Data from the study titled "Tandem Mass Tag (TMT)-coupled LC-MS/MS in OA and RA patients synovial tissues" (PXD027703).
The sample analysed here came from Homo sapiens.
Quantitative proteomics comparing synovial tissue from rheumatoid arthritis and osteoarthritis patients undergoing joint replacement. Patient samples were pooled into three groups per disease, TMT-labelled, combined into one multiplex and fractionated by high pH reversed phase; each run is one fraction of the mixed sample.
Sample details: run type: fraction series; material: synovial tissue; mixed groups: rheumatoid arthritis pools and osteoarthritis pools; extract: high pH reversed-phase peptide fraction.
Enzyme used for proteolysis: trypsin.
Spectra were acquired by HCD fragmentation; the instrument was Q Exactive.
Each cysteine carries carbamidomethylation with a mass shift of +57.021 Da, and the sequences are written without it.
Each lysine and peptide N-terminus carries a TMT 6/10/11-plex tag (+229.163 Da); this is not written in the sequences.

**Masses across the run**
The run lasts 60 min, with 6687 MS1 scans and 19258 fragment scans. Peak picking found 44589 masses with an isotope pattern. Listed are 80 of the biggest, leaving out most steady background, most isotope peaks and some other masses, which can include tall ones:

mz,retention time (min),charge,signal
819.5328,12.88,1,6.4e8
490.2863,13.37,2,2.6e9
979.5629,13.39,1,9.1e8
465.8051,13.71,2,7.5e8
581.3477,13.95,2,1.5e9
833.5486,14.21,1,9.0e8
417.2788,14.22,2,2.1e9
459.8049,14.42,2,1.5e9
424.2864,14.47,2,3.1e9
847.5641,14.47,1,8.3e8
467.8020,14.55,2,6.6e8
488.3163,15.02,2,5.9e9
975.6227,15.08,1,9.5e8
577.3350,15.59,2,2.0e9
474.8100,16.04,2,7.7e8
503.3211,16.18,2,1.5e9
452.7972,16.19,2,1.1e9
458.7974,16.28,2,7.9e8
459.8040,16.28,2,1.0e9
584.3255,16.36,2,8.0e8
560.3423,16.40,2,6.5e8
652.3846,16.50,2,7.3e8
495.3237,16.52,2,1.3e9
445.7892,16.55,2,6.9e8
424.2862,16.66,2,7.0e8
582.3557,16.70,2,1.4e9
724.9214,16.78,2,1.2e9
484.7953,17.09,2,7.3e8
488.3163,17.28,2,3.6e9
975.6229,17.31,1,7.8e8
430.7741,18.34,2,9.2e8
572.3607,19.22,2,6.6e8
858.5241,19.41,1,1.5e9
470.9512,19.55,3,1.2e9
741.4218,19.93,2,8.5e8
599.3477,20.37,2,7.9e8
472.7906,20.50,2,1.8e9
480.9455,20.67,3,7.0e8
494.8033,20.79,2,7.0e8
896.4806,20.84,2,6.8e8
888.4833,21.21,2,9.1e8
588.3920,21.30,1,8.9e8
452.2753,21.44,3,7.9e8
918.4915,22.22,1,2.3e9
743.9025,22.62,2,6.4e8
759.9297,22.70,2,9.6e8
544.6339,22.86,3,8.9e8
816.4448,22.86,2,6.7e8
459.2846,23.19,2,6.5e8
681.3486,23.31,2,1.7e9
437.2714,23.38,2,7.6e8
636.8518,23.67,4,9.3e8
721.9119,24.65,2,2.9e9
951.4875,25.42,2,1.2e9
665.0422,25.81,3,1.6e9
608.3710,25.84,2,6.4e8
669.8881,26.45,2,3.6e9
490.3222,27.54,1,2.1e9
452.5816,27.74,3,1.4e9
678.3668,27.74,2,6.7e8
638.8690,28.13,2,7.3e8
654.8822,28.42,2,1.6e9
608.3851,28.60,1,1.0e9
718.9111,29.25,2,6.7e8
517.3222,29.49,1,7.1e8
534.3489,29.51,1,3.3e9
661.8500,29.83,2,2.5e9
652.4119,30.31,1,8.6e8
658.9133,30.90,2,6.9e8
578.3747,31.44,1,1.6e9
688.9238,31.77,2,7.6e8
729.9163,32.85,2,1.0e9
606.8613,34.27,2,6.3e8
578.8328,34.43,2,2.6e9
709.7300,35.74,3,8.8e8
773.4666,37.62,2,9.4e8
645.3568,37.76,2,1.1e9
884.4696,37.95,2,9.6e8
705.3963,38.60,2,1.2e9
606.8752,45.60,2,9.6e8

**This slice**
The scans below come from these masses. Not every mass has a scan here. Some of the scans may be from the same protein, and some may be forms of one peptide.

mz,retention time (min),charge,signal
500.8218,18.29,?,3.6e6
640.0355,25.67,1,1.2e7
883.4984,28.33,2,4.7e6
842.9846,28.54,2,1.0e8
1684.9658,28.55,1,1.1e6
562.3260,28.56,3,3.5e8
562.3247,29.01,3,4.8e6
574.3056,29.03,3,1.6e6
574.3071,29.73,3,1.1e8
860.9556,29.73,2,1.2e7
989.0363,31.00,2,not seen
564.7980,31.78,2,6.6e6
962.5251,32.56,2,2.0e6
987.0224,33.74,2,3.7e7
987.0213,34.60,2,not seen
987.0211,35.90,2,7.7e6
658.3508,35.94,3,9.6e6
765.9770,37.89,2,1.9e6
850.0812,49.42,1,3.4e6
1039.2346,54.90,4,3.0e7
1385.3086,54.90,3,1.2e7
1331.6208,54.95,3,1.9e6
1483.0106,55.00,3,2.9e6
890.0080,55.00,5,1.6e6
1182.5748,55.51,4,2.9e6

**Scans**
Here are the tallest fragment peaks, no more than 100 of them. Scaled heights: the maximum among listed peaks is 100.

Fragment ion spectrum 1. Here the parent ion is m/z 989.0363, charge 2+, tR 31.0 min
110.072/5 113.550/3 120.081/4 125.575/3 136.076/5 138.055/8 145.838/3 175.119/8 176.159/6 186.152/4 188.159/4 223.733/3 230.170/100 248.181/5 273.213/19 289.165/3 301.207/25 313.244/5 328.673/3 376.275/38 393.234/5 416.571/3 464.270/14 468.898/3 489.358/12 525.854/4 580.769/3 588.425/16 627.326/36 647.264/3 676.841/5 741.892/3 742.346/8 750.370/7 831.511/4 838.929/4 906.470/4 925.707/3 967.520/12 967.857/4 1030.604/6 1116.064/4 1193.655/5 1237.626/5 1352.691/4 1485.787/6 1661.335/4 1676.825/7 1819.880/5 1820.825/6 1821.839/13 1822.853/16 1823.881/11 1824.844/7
Sequence: APGAEEYAQQDVLK
Estimated probability: 0.85
Source protein: 2',3'-cyclic-nucleotide 3'-phosphodiesterase (CNP, P09543)
Annotation: 230.17 (tag ion), 376.28 (y1), 301.21 (b1), 273.21 (a1), 588.43 (y3), 489.36 (y2), 1030.60 (y7), 136.08 (immonium Y), 838.93 (y13 2+), 831.51 (y5), 647.26 (PGAEEY internal)

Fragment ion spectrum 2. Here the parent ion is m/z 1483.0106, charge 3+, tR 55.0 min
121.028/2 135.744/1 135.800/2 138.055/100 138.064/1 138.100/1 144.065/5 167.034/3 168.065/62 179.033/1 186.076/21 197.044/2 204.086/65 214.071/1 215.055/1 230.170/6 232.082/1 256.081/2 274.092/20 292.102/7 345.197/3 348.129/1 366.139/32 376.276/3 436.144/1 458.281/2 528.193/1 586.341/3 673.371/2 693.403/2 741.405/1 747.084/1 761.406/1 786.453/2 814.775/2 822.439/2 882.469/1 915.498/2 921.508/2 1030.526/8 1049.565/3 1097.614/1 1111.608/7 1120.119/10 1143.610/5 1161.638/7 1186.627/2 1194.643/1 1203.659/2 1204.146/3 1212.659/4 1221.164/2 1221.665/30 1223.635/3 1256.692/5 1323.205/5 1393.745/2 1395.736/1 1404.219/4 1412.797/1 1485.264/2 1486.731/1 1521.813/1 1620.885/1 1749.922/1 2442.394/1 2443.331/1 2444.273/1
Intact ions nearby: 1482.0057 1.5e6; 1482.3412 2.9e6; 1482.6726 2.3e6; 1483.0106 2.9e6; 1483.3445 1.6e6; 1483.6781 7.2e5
Sequence: DLQSLEDILHQVENK with an N-glycan of about 2206 Da, composition not settled, taking the precursor as the M+2 isotope peak
Estimated probability: 0.90
Source protein: Fibrinogen gamma chain (FGG, P02679)
Annotation: 138.06 (HexNAc fragment), 204.09 (HexNAc), 168.07 (HexNAc-2H2O), 366.14 (HexHexNAc), 1221.67 (Y1 2+), 186.08 (HexNAc-H2O), 274.09 (NeuAc-H2O), 1120.12 (Y0 2+), 1030.53 (b7), 292.10 (NeuAc), 230.17 (tag ion), 144.07 (HexNAc fragment), 1323.21 (Y2 2+), 1256.69 (b9), 1143.61 (b8), 1404.22 (Y3 2+), 345.20 (b1), 586.34 (b3), 376.28 (y1), 915.50 (b6), 814.78 (Y1 3+), 1393.75 (b10), 673.37 (b4), 1485.26 (Y4 2+), 786.45 (b5), 458.28 (b2), 528.19 (Hex2HexNAc), 1521.81 (b11), 747.08 (Y0 3+), 1749.92 (b13), 761.41 (b11 2+), 882.47 (y13-H2O 2+), 1620.89 (b12)

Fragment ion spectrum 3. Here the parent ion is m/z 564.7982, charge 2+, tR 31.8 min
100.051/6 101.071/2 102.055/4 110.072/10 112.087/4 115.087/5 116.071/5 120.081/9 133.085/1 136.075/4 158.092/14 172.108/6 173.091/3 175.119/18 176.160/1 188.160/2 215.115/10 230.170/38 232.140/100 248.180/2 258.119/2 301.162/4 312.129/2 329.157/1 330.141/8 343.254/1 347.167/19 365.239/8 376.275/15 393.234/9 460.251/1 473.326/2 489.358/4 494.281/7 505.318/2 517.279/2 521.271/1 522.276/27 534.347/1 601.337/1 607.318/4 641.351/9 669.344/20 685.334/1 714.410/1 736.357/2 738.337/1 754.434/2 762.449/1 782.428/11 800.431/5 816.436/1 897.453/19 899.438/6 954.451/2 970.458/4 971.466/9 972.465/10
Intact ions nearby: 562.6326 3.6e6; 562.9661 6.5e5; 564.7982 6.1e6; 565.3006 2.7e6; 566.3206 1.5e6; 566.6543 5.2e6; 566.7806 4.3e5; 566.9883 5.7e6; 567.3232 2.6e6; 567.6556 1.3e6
Sequence: not identified

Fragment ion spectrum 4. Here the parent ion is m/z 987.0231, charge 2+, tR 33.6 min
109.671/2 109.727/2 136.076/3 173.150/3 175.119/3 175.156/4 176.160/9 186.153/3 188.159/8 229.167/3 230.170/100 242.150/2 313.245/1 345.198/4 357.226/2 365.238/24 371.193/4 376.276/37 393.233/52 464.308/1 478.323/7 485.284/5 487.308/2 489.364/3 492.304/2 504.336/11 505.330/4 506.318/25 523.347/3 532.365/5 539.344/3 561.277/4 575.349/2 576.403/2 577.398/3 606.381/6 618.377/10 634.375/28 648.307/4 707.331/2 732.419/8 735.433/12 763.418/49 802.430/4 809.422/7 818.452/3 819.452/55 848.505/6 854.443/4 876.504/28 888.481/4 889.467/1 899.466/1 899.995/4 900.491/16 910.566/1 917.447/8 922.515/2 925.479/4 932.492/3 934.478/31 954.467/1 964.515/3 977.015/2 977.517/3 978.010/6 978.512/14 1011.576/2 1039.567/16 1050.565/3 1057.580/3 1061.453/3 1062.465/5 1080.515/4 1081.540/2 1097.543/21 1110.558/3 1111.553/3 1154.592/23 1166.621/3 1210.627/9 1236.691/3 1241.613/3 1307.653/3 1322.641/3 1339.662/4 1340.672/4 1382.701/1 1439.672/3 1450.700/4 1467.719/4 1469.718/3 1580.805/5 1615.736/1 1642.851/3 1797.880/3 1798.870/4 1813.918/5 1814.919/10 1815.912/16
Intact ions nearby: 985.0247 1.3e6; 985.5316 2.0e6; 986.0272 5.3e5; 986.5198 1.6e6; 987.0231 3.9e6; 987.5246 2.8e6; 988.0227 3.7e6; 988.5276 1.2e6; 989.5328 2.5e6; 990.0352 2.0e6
Sequence: YLQEIYN[+0.9840]SNNQK
Estimated probability: 0.99
Source protein: Fibrinogen gamma chain (FGG, P02679)
Annotation: 230.17 (tag ion), 819.45 (y5), 393.23 (b1), 763.42 (b4), 376.28 (y1), 934.48 (y6), 634.38 (b3), 876.50 (b5), 506.32 (b2), 365.24 (a1), 1154.59 (b7), 1097.54 (y7), 1039.57 (b6), 978.51 (precursor-NH3 2+), 504.34 (y2), 618.38 (y3), 1210.63 (y8), 917.45 (y6-NH3), 732.42 (y4), 478.32 (a2), 848.51 (a5), 978.01 (precursor-H2O 2+), 606.38 (a3), 1580.81 (y11), 1340.67 (y9 13C), 1339.66 (y9), 1467.72 (y10), 802.43 (y5-NH3), 1450.70 (y10-NH3), 371.19 (LQE internal), 1080.52 (y7-NH3), 1469.72 (b10), 136.08 (immonium Y), 1241.61 (b8), 1322.64 (y9-NH3), 242.15 (LQ internal), 1011.58 (a6), 487.31 (y2-NH3)

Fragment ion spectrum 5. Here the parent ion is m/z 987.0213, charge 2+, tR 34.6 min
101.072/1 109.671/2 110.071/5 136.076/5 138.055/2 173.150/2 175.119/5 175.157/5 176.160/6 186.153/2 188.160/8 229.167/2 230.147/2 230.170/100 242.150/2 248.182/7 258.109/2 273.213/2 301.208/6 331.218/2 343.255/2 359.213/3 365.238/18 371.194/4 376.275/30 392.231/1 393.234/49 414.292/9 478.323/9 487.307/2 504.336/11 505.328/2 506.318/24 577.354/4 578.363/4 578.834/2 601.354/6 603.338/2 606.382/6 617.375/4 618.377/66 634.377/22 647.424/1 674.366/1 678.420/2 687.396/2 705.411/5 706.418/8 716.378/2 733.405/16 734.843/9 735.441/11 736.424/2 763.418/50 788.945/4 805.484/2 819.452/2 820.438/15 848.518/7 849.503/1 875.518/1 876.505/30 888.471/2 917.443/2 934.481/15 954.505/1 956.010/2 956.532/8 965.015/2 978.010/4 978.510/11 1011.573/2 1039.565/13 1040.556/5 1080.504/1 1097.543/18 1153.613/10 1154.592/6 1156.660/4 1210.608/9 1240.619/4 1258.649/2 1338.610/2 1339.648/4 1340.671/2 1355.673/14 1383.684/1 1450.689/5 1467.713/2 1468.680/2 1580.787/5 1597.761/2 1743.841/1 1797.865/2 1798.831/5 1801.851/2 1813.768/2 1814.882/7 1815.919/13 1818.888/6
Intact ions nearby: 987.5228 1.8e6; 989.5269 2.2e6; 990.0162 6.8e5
The same precursor as scan 4. A modification may sit on another residue here, which would move the fragments between the two sites. Recurring here: that scan's b5, b6, y1, y2, y3, y6, y7 and y10.
Sequence: YLQEIYNSN[+0.9840]NQK
Estimated probability: 0.99
Source protein: Fibrinogen gamma chain (FGG, P02679)
Annotation: 230.17 (tag ion), 618.38 (y3), 763.42 (b4), 393.23 (b1), 876.51 (b5), 376.28 (y1), 506.32 (b2), 634.38 (b3), 1097.54 (y7), 365.24 (a1), 733.41 (y4), 820.44 (y5), 934.48 (y6), 1355.67 (b9), 1039.57 (b6), 978.51 (precursor-NH3 2+), 504.34 (y2), 1153.61 (b7), 478.32 (a2), 601.35 (y3-NH3), 606.38 (a3), 1450.69 (y10-NH3), 136.08 (immonium Y), 978.01 (precursor-H2O 2+), 371.19 (LQE internal), 1467.71 (y10), 917.44 (y6-NH3), 1011.57 (a6), 487.31 (y2-NH3), 716.38 (y4-NH3), 258.11 (QE internal), 242.15 (LQ internal), 1597.76 (b11), 1080.50 (y7-NH3), 101.07 (immonium Q)

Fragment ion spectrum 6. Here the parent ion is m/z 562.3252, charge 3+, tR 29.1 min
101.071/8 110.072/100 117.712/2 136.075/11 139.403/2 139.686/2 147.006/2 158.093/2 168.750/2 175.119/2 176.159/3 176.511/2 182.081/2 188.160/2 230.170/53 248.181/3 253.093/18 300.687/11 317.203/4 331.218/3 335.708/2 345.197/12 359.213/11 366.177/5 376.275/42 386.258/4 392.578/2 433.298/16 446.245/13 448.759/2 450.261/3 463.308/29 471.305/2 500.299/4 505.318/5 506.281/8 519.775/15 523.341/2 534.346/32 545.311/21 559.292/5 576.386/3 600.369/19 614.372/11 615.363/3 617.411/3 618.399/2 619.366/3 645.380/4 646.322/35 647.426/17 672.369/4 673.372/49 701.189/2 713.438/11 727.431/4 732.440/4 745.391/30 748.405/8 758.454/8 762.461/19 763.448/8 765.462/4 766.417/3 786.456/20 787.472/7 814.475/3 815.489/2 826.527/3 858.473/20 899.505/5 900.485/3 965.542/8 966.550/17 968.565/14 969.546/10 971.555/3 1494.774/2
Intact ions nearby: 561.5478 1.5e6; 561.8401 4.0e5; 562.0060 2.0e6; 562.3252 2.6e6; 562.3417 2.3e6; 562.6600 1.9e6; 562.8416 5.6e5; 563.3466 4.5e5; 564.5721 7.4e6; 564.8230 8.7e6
Sequence: DTVQIHDITGK
Estimated probability: 0.99
Source protein: Fibrinogen gamma chain (FGG, P02679)
Annotation: 110.07 (immonium H), 230.17 (tag ion), 673.37 (b4), 376.28 (y1), 534.35 (y3), 545.31 (b3), 786.46 (b5), 762.46 (y5), 253.09 (HD internal), 647.43 (y4), 433.30 (y2), 519.78 (b7 2+), 446.25 (b2), 345.20 (b1), 101.07 (immonium Q), 366.18 (IHD internal), 899.51 (y6), 317.20 (a1), 645.38 (a4), 450.26 (y6 2+)

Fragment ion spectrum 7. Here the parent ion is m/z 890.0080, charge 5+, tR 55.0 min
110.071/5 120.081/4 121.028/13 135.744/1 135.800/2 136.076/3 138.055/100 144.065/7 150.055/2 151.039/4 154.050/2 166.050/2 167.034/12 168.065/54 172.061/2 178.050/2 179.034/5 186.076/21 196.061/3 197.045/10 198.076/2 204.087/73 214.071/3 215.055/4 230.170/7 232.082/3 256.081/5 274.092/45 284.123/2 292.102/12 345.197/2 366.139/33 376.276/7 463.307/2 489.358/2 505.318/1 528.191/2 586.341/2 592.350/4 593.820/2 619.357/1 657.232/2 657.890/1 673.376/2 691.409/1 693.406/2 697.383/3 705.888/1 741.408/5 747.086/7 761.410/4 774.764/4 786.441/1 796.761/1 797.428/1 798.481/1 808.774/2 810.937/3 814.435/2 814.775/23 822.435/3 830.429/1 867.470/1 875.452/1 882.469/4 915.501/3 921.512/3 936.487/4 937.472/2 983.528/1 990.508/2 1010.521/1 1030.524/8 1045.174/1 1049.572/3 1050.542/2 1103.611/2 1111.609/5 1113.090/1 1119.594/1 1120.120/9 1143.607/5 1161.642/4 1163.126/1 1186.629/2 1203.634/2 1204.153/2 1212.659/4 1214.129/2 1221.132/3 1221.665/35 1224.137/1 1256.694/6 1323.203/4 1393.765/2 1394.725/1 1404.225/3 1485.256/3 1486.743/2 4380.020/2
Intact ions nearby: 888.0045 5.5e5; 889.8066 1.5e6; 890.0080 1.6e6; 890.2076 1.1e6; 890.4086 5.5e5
Sequence: DLQSLEDILHQVEN[+2204.7724]K selected as M+2
Estimated probability: 0.90
Source protein: Fibrinogen gamma chain (FGG, P02679)
Annotation: 138.06 (HexNAc fragment), 204.09 (HexNAc), 168.07 (HexNAc-2H2O), 274.09 (NeuAc-H2O), 1221.67 (Y1 2+), 366.14 (HexHexNAc), 814.78 (Y1 3+), 186.08 (HexNAc-H2O), 292.10 (NeuAc), 1120.12 (Y0 2+), 1030.52 (b7), 144.07 (HexNAc fragment), 376.28 (y1), 230.17 (tag ion), 747.09 (Y0 3+), 1256.69 (b9), 1143.61 (b8), 110.07 (immonium H), 1323.20 (Y2 2+), 882.47 (y13-H2O 2+), 761.41 (b11 2+), 936.49 (Y3 3+), 697.38 (b10 2+), 915.50 (b6), 1404.23 (Y3 2+), 1485.26 (Y4 2+), 810.94 (b12 2+), 345.20 (b1), 586.34 (b3), 673.38 (b4), 1393.77 (b10), 657.23 (HexHexNAcNeuAc), 528.19 (Hex2HexNAc), 990.51 (Y4 3+), 786.44 (b5), 875.45 (b13 2+), 619.36 (y3)

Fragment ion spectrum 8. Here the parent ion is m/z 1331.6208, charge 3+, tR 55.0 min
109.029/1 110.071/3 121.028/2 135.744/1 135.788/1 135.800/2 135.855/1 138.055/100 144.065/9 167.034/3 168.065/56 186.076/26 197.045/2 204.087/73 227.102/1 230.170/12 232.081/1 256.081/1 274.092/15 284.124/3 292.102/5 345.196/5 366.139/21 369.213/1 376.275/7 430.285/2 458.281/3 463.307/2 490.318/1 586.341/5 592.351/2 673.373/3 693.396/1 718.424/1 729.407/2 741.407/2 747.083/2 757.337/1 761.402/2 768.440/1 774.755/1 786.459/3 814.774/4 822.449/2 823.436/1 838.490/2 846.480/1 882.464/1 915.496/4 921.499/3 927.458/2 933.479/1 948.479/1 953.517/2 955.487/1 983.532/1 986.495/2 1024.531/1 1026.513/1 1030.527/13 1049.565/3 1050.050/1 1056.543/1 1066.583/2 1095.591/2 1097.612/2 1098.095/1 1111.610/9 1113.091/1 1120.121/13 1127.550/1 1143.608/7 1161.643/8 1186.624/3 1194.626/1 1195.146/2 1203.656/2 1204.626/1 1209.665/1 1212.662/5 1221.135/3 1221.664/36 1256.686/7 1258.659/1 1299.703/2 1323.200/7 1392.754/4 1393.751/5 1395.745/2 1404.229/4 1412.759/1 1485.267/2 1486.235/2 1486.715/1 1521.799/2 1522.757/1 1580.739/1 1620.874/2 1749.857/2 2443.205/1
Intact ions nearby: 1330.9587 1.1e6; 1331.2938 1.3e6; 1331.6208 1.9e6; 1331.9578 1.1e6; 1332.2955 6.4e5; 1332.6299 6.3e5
Sequence: DLQSLEDILHQVEN[+1751.6242]K selected as M+2
Estimated probability: 0.90
Source protein: Fibrinogen gamma chain (FGG, P02679)
Annotation: 138.06 (HexNAc fragment), 204.09 (HexNAc), 168.07 (HexNAc-2H2O), 1221.66 (Y1 2+), 186.08 (HexNAc-H2O), 366.14 (HexHexNAc), 274.09 (NeuAc-H2O), 1120.12 (Y0 2+), 1030.53 (b7), 230.17 (tag ion), 144.07 (HexNAc fragment), 1323.20 (Y2 2+), 1256.69 (b9), 1143.61 (b8), 376.28 (y1), 292.10 (NeuAc), 1393.75 (b10), 345.20 (b1), 586.34 (b3), 814.77 (Y1 3+), 915.50 (b6), 1404.23 (Y3 2+), 458.28 (b2), 673.37 (b4), 786.46 (b5), 110.07 (immonium H), 747.08 (Y0 3+), 1485.27 (Y4 2+), 761.40 (b11 2+), 1521.80 (b11), 430.29 (a2), 1620.87 (b12), 983.53 (y6), 882.46 (y13-H2O 2+), 490.32 (y2), 718.42 (y4), 846.48 (y5), 768.44 (b5-H2O)

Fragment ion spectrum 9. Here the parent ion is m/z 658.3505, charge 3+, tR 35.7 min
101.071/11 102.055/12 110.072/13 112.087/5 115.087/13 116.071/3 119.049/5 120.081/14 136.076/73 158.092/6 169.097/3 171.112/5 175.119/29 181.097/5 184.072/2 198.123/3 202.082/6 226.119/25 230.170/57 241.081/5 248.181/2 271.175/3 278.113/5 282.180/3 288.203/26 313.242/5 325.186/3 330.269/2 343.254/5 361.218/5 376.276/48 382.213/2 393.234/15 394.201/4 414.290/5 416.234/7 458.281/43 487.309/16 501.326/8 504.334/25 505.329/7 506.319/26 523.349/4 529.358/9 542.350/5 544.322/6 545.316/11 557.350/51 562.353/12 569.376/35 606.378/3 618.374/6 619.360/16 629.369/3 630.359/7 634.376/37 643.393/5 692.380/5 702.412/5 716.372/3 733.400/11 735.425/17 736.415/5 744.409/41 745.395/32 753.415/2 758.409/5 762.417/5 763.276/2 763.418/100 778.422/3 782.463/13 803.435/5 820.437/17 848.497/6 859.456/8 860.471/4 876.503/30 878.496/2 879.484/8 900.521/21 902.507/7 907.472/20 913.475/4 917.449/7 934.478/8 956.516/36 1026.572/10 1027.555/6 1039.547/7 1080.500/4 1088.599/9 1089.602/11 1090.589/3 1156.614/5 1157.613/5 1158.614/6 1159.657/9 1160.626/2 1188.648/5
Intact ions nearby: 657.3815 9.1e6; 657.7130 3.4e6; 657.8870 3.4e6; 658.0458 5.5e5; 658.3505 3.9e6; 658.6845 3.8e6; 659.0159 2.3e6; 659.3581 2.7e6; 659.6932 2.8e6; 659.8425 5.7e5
The same neutral mass as scan 5, at another charge. A modification may sit on another residue here, which would move the fragments between the two sites. The peaks in common include that scan's b3, b4, b5, y1, y2, y4, y5 and y6.
Sequence: YLQEIYNSNN[+0.9840]QK
Estimated probability: 0.85
Other candidates: YLQEIYNSN[+0.9840]NQK [0.10]
Same sequence; the site is what is uncertain.
Source protein: Fibrinogen gamma chain (FGG, P02679)
Annotation for the first candidate: 763.42 (b4), 136.08 (immonium Y), 230.17 (tag ion), 376.28 (y1), 634.38 (b3), 876.50 (b5), 506.32 (b2), 504.33 (y2), 735.43 (a4), 820.44 (y5), 487.31 (y2-NH3), 619.36 (y3), 393.23 (b1), 102.06 (immonium E), 101.07 (immonium Q), 733.40 (y4), 934.48 (y6), 917.45 (y6-NH3), 716.37 (y4-NH3), 606.38 (a3)

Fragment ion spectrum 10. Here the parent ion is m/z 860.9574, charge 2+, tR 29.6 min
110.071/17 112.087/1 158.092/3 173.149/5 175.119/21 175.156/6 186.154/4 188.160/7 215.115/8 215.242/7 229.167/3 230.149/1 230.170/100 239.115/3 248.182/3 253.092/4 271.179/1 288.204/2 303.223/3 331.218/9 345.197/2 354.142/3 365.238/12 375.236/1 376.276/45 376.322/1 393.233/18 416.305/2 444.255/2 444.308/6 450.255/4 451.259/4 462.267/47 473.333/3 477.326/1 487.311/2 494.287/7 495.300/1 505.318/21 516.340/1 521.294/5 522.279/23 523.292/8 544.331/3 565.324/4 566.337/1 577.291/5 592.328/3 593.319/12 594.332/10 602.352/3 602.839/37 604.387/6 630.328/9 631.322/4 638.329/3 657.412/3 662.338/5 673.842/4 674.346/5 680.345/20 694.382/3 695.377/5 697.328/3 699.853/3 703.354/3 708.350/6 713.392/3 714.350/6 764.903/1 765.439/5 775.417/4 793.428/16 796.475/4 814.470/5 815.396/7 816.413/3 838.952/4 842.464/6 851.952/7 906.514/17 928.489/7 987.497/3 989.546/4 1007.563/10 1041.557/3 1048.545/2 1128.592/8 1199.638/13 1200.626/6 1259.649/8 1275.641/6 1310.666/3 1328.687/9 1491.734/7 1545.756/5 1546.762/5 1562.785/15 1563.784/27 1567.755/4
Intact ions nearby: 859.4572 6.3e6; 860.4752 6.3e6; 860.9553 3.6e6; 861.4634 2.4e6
Sequence: YEASILTHDSSIR
Estimated probability: 0.99
Source protein: Fibrinogen gamma chain (FGG, P02679)
Annotation: 230.17 (tag ion), 462.27 (y4), 522.28 (b2), 175.12 (y1), 680.35 (b4), 393.23 (b1), 906.51 (b6), 110.07 (immonium H), 793.43 (b5), 1199.64 (y11), 593.32 (b3), 365.24 (a1), 1007.56 (b7), 1328.69 (y12), 630.33 (b9 2+), 1128.59 (y10), 1259.65 (b9), 851.95 (precursor-H2O 2+), 928.49 (y8), 494.29 (a2), 815.40 (y7), 714.35 (y6), 708.35 (b11-H2O 2+), 521.29 (y9 2+), 577.29 (y5), 662.34 (b4-H2O), 674.35 (b10 2+ 13C), 765.44 (a5), 253.09 (HD internal), 989.55 (b7-H2O), 775.42 (b5-H2O), 565.32 (a3), 673.84 (b10 2+), 1041.56 (y9), 354.14 (THD internal), 158.09 (y1-NH3), 1310.67 (y12-H2O), 697.33 (y6-NH3), 239.12 (TH internal), 288.20 (y2), 444.26 (y4-H2O), 764.90 (b12-H2O 2+), 375.24 (y3), 271.18 (y2-NH3), 112.09 (immonium R-NH3)

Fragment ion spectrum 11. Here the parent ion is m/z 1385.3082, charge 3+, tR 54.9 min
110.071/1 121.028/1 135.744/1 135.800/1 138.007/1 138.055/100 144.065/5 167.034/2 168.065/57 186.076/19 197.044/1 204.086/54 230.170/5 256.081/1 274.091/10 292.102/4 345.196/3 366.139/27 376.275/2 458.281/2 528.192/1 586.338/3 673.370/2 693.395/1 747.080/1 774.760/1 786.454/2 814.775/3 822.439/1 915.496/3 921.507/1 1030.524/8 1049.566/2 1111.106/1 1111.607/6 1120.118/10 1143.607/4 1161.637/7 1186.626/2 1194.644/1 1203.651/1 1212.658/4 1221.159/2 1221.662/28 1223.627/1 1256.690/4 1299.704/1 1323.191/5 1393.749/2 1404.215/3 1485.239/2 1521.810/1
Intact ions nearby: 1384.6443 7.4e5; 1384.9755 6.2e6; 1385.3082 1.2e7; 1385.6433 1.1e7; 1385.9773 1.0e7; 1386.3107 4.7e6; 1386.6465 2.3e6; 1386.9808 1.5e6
Sequence: DLQSLEDILHQVEN[+1913.6770]K selected as M+1
Estimated probability: 0.90
Source protein: Fibrinogen gamma chain (FGG, P02679)
Annotation: 138.06 (HexNAc fragment), 168.07 (HexNAc-2H2O), 204.09 (HexNAc), 1221.66 (Y1 2+), 366.14 (HexHexNAc), 186.08 (HexNAc-H2O), 274.09 (NeuAc-H2O), 1120.12 (Y0 2+), 1030.52 (b7), 144.07 (HexNAc fragment), 230.17 (tag ion), 1323.19 (Y2 2+), 1143.61 (b8), 1256.69 (b9), 292.10 (NeuAc), 814.78 (Y1 3+), 345.20 (b1), 586.34 (b3), 915.50 (b6), 1404.22 (Y3 2+), 376.28 (y1), 673.37 (b4), 1485.24 (Y4 2+), 458.28 (b2), 786.45 (b5), 1393.75 (b10), 528.19 (Hex2HexNAc), 747.08 (Y0 3+), 1521.81 (b11), 110.07 (immonium H)

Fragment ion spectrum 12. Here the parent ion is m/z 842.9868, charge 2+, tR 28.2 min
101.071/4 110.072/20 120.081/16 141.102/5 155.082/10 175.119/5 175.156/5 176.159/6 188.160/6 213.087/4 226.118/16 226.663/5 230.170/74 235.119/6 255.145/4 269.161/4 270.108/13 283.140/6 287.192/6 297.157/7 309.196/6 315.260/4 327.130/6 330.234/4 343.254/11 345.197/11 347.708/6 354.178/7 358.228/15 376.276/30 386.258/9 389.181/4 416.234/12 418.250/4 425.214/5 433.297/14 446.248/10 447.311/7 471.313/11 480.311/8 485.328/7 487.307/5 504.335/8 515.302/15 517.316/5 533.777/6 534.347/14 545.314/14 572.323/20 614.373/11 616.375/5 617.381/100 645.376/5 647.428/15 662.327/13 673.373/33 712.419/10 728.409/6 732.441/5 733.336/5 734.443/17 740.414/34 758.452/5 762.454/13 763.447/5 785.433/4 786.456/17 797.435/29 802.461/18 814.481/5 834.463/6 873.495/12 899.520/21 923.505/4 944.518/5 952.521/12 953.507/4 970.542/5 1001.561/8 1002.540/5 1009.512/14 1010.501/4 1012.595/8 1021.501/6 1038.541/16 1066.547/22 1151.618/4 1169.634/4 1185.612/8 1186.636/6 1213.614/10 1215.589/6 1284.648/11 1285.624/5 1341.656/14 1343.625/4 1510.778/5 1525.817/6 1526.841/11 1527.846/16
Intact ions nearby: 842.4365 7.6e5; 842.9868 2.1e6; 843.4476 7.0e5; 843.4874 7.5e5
The same neutral mass as scan 6, at another charge. Shared peaks include that scan's b4, b5, y1, y2, y3, y4, y5 and y6.
Sequence: DTVQIHDITGK
Estimated probability: 0.99
Source protein: Fibrinogen gamma chain (FGG, P02679)
Annotation: 230.17 (tag ion), 673.37 (b4), 376.28 (y1), 899.52 (y6), 110.07 (immonium H), 786.46 (b5), 1038.54 (b7), 647.43 (y4), 433.30 (y2), 545.31 (b3), 534.35 (y3), 762.45 (y5), 345.20 (b1), 446.25 (b2), 1012.60 (y7), 834.46 (precursor-NH3 2+), 1021.50 (b7-NH3), 517.32 (a3), 645.38 (a4), 923.51 (b6), 1151.62 (b8), 418.25 (a2), 101.07 (immonium Q)

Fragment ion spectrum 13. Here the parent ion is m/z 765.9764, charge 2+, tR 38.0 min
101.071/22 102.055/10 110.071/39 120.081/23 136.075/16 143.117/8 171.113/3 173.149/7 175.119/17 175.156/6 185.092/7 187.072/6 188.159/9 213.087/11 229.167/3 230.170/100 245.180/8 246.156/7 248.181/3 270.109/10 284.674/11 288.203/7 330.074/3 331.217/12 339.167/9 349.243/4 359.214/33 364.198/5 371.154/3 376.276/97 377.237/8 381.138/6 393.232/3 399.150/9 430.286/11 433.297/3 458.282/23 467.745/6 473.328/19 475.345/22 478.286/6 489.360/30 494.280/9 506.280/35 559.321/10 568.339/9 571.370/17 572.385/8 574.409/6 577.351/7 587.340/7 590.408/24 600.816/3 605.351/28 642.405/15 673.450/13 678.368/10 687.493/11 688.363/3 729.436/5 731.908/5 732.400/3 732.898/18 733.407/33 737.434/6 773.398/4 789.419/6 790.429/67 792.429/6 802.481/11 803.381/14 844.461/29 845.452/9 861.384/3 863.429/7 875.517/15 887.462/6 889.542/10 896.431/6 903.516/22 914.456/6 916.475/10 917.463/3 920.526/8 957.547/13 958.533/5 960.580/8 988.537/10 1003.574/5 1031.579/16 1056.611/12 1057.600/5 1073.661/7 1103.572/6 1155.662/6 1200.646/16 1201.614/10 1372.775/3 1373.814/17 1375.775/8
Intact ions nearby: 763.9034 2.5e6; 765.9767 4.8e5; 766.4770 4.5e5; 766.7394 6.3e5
Sequence: EVLASDLVVK
Estimated probability: 0.99
Source protein: NAD(P) transhydrogenase, mitochondrial (NNT, Q13423)
Annotation: 230.17 (tag ion), 376.28 (y1), 359.21 (b1), 844.46 (b6), 458.28 (b2), 475.35 (y2), 571.37 (b3), 642.41 (b4), 957.55 (b7), 1056.61 (b8), 331.22 (a1), 430.29 (a2), 687.49 (y4), 102.06 (immonium E), 889.54 (y6), 960.58 (y7), 1073.66 (y8), 574.41 (y3), 1155.66 (b9), 729.44 (b5)

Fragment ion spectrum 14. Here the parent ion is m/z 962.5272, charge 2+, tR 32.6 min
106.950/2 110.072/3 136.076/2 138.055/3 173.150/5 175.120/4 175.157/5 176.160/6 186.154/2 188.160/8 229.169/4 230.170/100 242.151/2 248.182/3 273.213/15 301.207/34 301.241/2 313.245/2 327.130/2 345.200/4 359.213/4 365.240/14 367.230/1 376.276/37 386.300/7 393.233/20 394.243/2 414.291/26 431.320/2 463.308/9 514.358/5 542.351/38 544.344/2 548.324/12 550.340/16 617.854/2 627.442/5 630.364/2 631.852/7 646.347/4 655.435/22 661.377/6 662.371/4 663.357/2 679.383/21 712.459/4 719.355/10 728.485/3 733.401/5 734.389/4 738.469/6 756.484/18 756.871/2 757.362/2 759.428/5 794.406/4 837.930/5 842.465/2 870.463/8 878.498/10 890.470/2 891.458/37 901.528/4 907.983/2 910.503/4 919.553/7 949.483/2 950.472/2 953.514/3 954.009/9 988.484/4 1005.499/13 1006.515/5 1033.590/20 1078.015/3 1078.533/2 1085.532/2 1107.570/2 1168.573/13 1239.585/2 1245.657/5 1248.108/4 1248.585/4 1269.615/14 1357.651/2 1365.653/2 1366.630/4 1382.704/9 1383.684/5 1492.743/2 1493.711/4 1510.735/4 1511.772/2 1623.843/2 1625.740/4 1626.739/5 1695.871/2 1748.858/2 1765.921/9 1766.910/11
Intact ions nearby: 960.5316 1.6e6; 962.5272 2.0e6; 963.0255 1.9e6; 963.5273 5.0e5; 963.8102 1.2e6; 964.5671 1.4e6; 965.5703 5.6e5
Sequence: AIQLTYNPDESSK
Estimated probability: 0.99
Source protein: Fibrinogen gamma chain (FGG, P02679)
Annotation: 230.17 (tag ion), 542.35 (b3), 891.46 (y6), 376.28 (y1), 301.21 (b1), 414.29 (b2), 655.44 (b4), 679.38 (y4), 1033.59 (b7), 756.48 (b5), 550.34 (y3), 273.21 (a1), 1269.62 (y9), 1168.57 (y8), 1005.50 (y7), 954.01 (precursor-NH3 2+), 463.31 (y2), 1382.70 (y10), 919.55 (b6), 386.30 (a2), 738.47 (b5-H2O), 661.38 (y4-H2O), 1245.66 (b9), 514.36 (a3), 627.44 (a4), 901.53 (b6-H2O), 988.48 (y7-NH3), 794.41 (y5), 953.51 (precursor-H2O 2+), 728.49 (a5), 136.08 (immonium Y), 327.13 (NPD internal), 242.15 (IQ internal), 1623.84 (y12), 1492.74 (y11-H2O)

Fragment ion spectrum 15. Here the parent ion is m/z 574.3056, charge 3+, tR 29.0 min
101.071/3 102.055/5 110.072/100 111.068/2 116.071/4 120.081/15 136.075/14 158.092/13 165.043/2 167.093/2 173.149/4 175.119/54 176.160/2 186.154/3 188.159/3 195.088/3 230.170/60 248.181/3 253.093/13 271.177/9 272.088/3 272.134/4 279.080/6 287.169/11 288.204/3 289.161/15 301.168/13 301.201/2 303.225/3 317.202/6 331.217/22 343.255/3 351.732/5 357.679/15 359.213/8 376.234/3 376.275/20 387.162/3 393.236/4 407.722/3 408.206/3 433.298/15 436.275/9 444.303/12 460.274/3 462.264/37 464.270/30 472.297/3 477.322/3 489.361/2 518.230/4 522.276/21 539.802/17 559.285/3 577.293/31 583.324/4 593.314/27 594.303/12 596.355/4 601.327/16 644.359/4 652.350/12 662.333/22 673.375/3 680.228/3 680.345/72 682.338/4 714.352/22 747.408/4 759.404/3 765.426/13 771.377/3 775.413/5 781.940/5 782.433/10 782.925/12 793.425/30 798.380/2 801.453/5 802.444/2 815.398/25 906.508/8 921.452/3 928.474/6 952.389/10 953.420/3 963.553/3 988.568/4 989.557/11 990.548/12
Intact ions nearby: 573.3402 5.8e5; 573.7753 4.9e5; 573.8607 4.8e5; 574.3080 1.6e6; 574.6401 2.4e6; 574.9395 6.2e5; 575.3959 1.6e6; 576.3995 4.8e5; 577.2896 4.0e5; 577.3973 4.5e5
The same neutral mass as scan 10, in a different charge state. The peaks in common include scan 10's b6, y1, y2, y4, y5, y6, y7 and y8.
Sequence: YEASILTHDSSIR
Estimated probability: 0.99
Source protein: Fibrinogen gamma chain (FGG, P02679)
Annotation: 110.07 (immonium H), 680.35 (b4), 230.17 (tag ion), 175.12 (y1), 462.26 (y4), 577.29 (y5), 793.43 (b5), 593.31 (b3), 815.40 (y7), 714.35 (y6), 662.33 (b4-H2O), 522.28 (b2), 357.68 (y6 2+), 136.08 (immonium Y), 253.09 (HD internal), 158.09 (y1-NH3), 652.35 (a4), 989.56 (b7-H2O), 271.18 (y2-NH3), 906.51 (b6), 928.47 (y8), 775.41 (b5-H2O), 102.06 (immonium E), 393.24 (b1), 559.29 (y5-H2O), 288.20 (y2), 408.21 (y7 2+), 798.38 (y7-NH3)

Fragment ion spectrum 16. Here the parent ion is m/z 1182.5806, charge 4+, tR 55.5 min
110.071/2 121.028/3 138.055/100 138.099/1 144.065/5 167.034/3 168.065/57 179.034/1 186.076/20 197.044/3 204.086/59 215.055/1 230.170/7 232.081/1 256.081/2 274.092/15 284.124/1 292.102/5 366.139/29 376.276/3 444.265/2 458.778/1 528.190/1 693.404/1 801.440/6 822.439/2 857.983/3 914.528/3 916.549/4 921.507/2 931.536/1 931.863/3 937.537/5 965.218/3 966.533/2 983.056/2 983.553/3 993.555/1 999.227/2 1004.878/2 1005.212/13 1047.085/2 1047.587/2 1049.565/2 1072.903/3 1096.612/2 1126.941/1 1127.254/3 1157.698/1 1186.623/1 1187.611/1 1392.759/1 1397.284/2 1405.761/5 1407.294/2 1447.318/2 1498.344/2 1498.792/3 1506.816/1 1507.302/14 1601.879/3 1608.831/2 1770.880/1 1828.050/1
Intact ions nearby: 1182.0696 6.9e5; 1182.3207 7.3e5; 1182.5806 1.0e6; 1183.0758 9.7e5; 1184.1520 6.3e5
Sequence: VDKDLQSLEDILHQVENK carrying about 1915 Da of N-glycan of unsettled composition, taking the precursor as the M+2 isotope peak
Estimated probability: 0.90
Source protein: Fibrinogen gamma chain (FGG, P02679)
Annotation: 138.06 (HexNAc fragment), 204.09 (HexNAc), 168.07 (HexNAc-2H2O), 366.14 (HexHexNAc), 186.08 (HexNAc-H2O), 230.17 (tag ion), 801.44 (b10 2+), 144.07 (HexNAc fragment), 937.54 (Y0 3+), 916.55 (b4), 914.53 (b12 2+), 857.98 (b11 2+), 376.28 (y1), 983.55 (y6), 1601.88 (b10), 1047.59 (b14 2+ 13C), 444.27 (b2), 983.06 (b13 2+), 1047.09 (b14 2+), 110.07 (immonium H), 1126.94 (Y3 3+), 458.78 (b4 2+), 1828.05 (b12), 528.19 (Hex2HexNAc), 1157.70 (b6)

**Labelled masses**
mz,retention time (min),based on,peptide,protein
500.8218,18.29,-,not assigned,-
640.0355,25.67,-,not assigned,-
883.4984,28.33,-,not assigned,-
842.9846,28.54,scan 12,DTVQIHDITGK,FGG
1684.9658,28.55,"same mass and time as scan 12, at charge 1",DTVQIHDITGK,FGG
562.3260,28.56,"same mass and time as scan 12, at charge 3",DTVQIHDITGK,FGG
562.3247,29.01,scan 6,DTVQIHDITGK,FGG
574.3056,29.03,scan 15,YEASILTHDSSIR,FGG
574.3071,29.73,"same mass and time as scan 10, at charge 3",YEASILTHDSSIR,FGG
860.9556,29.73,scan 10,YEASILTHDSSIR,FGG
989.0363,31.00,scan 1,APGAEEYAQQDVLK,CNP
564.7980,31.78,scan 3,not assigned,-
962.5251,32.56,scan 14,AIQLTYNPDESSK,FGG
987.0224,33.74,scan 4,YLQEIYN[+0.9840]SNNQK,FGG
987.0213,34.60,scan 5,YLQEIYNSN[+0.9840]NQK,FGG
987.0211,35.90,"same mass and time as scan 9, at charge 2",YLQEIYNSNN[+0.9840]QK (site uncertain),FGG
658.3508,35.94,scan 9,YLQEIYNSNN[+0.9840]QK (site uncertain),FGG
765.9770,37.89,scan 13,EVLASDLVVK,NNT
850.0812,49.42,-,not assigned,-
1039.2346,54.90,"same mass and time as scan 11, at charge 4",DLQSLEDILHQVEN[+1913.6770]K selected as M+1,FGG
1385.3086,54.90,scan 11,DLQSLEDILHQVEN[+1913.6770]K selected as M+1,FGG
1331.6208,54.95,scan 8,DLQSLEDILHQVEN[+1751.6242]K selected as M+2,FGG
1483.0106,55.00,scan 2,"DLQSLEDILHQVENK, glycosylated (about 2206 Da of glycan, composition uncertain), taking the precursor as the M+2 isotope peak",FGG
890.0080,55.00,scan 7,DLQSLEDILHQVEN[+2204.7724]K selected as M+2,FGG
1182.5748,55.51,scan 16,"VDKDLQSLEDILHQVENK with an N-glycan of about 1915 Da, composition not settled, taking the precursor as the M+2 isotope peak",FGG

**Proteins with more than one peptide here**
- Scans 2, 4, 5, 6, 7, 8, 9, 10, 11, 12, 14, 15 and 16: 6 peptides of Fibrinogen gamma chain (FGG, P02679). These scans cover residues 62-79, 89-101, 122-146 and 167-177 of its 453 residues.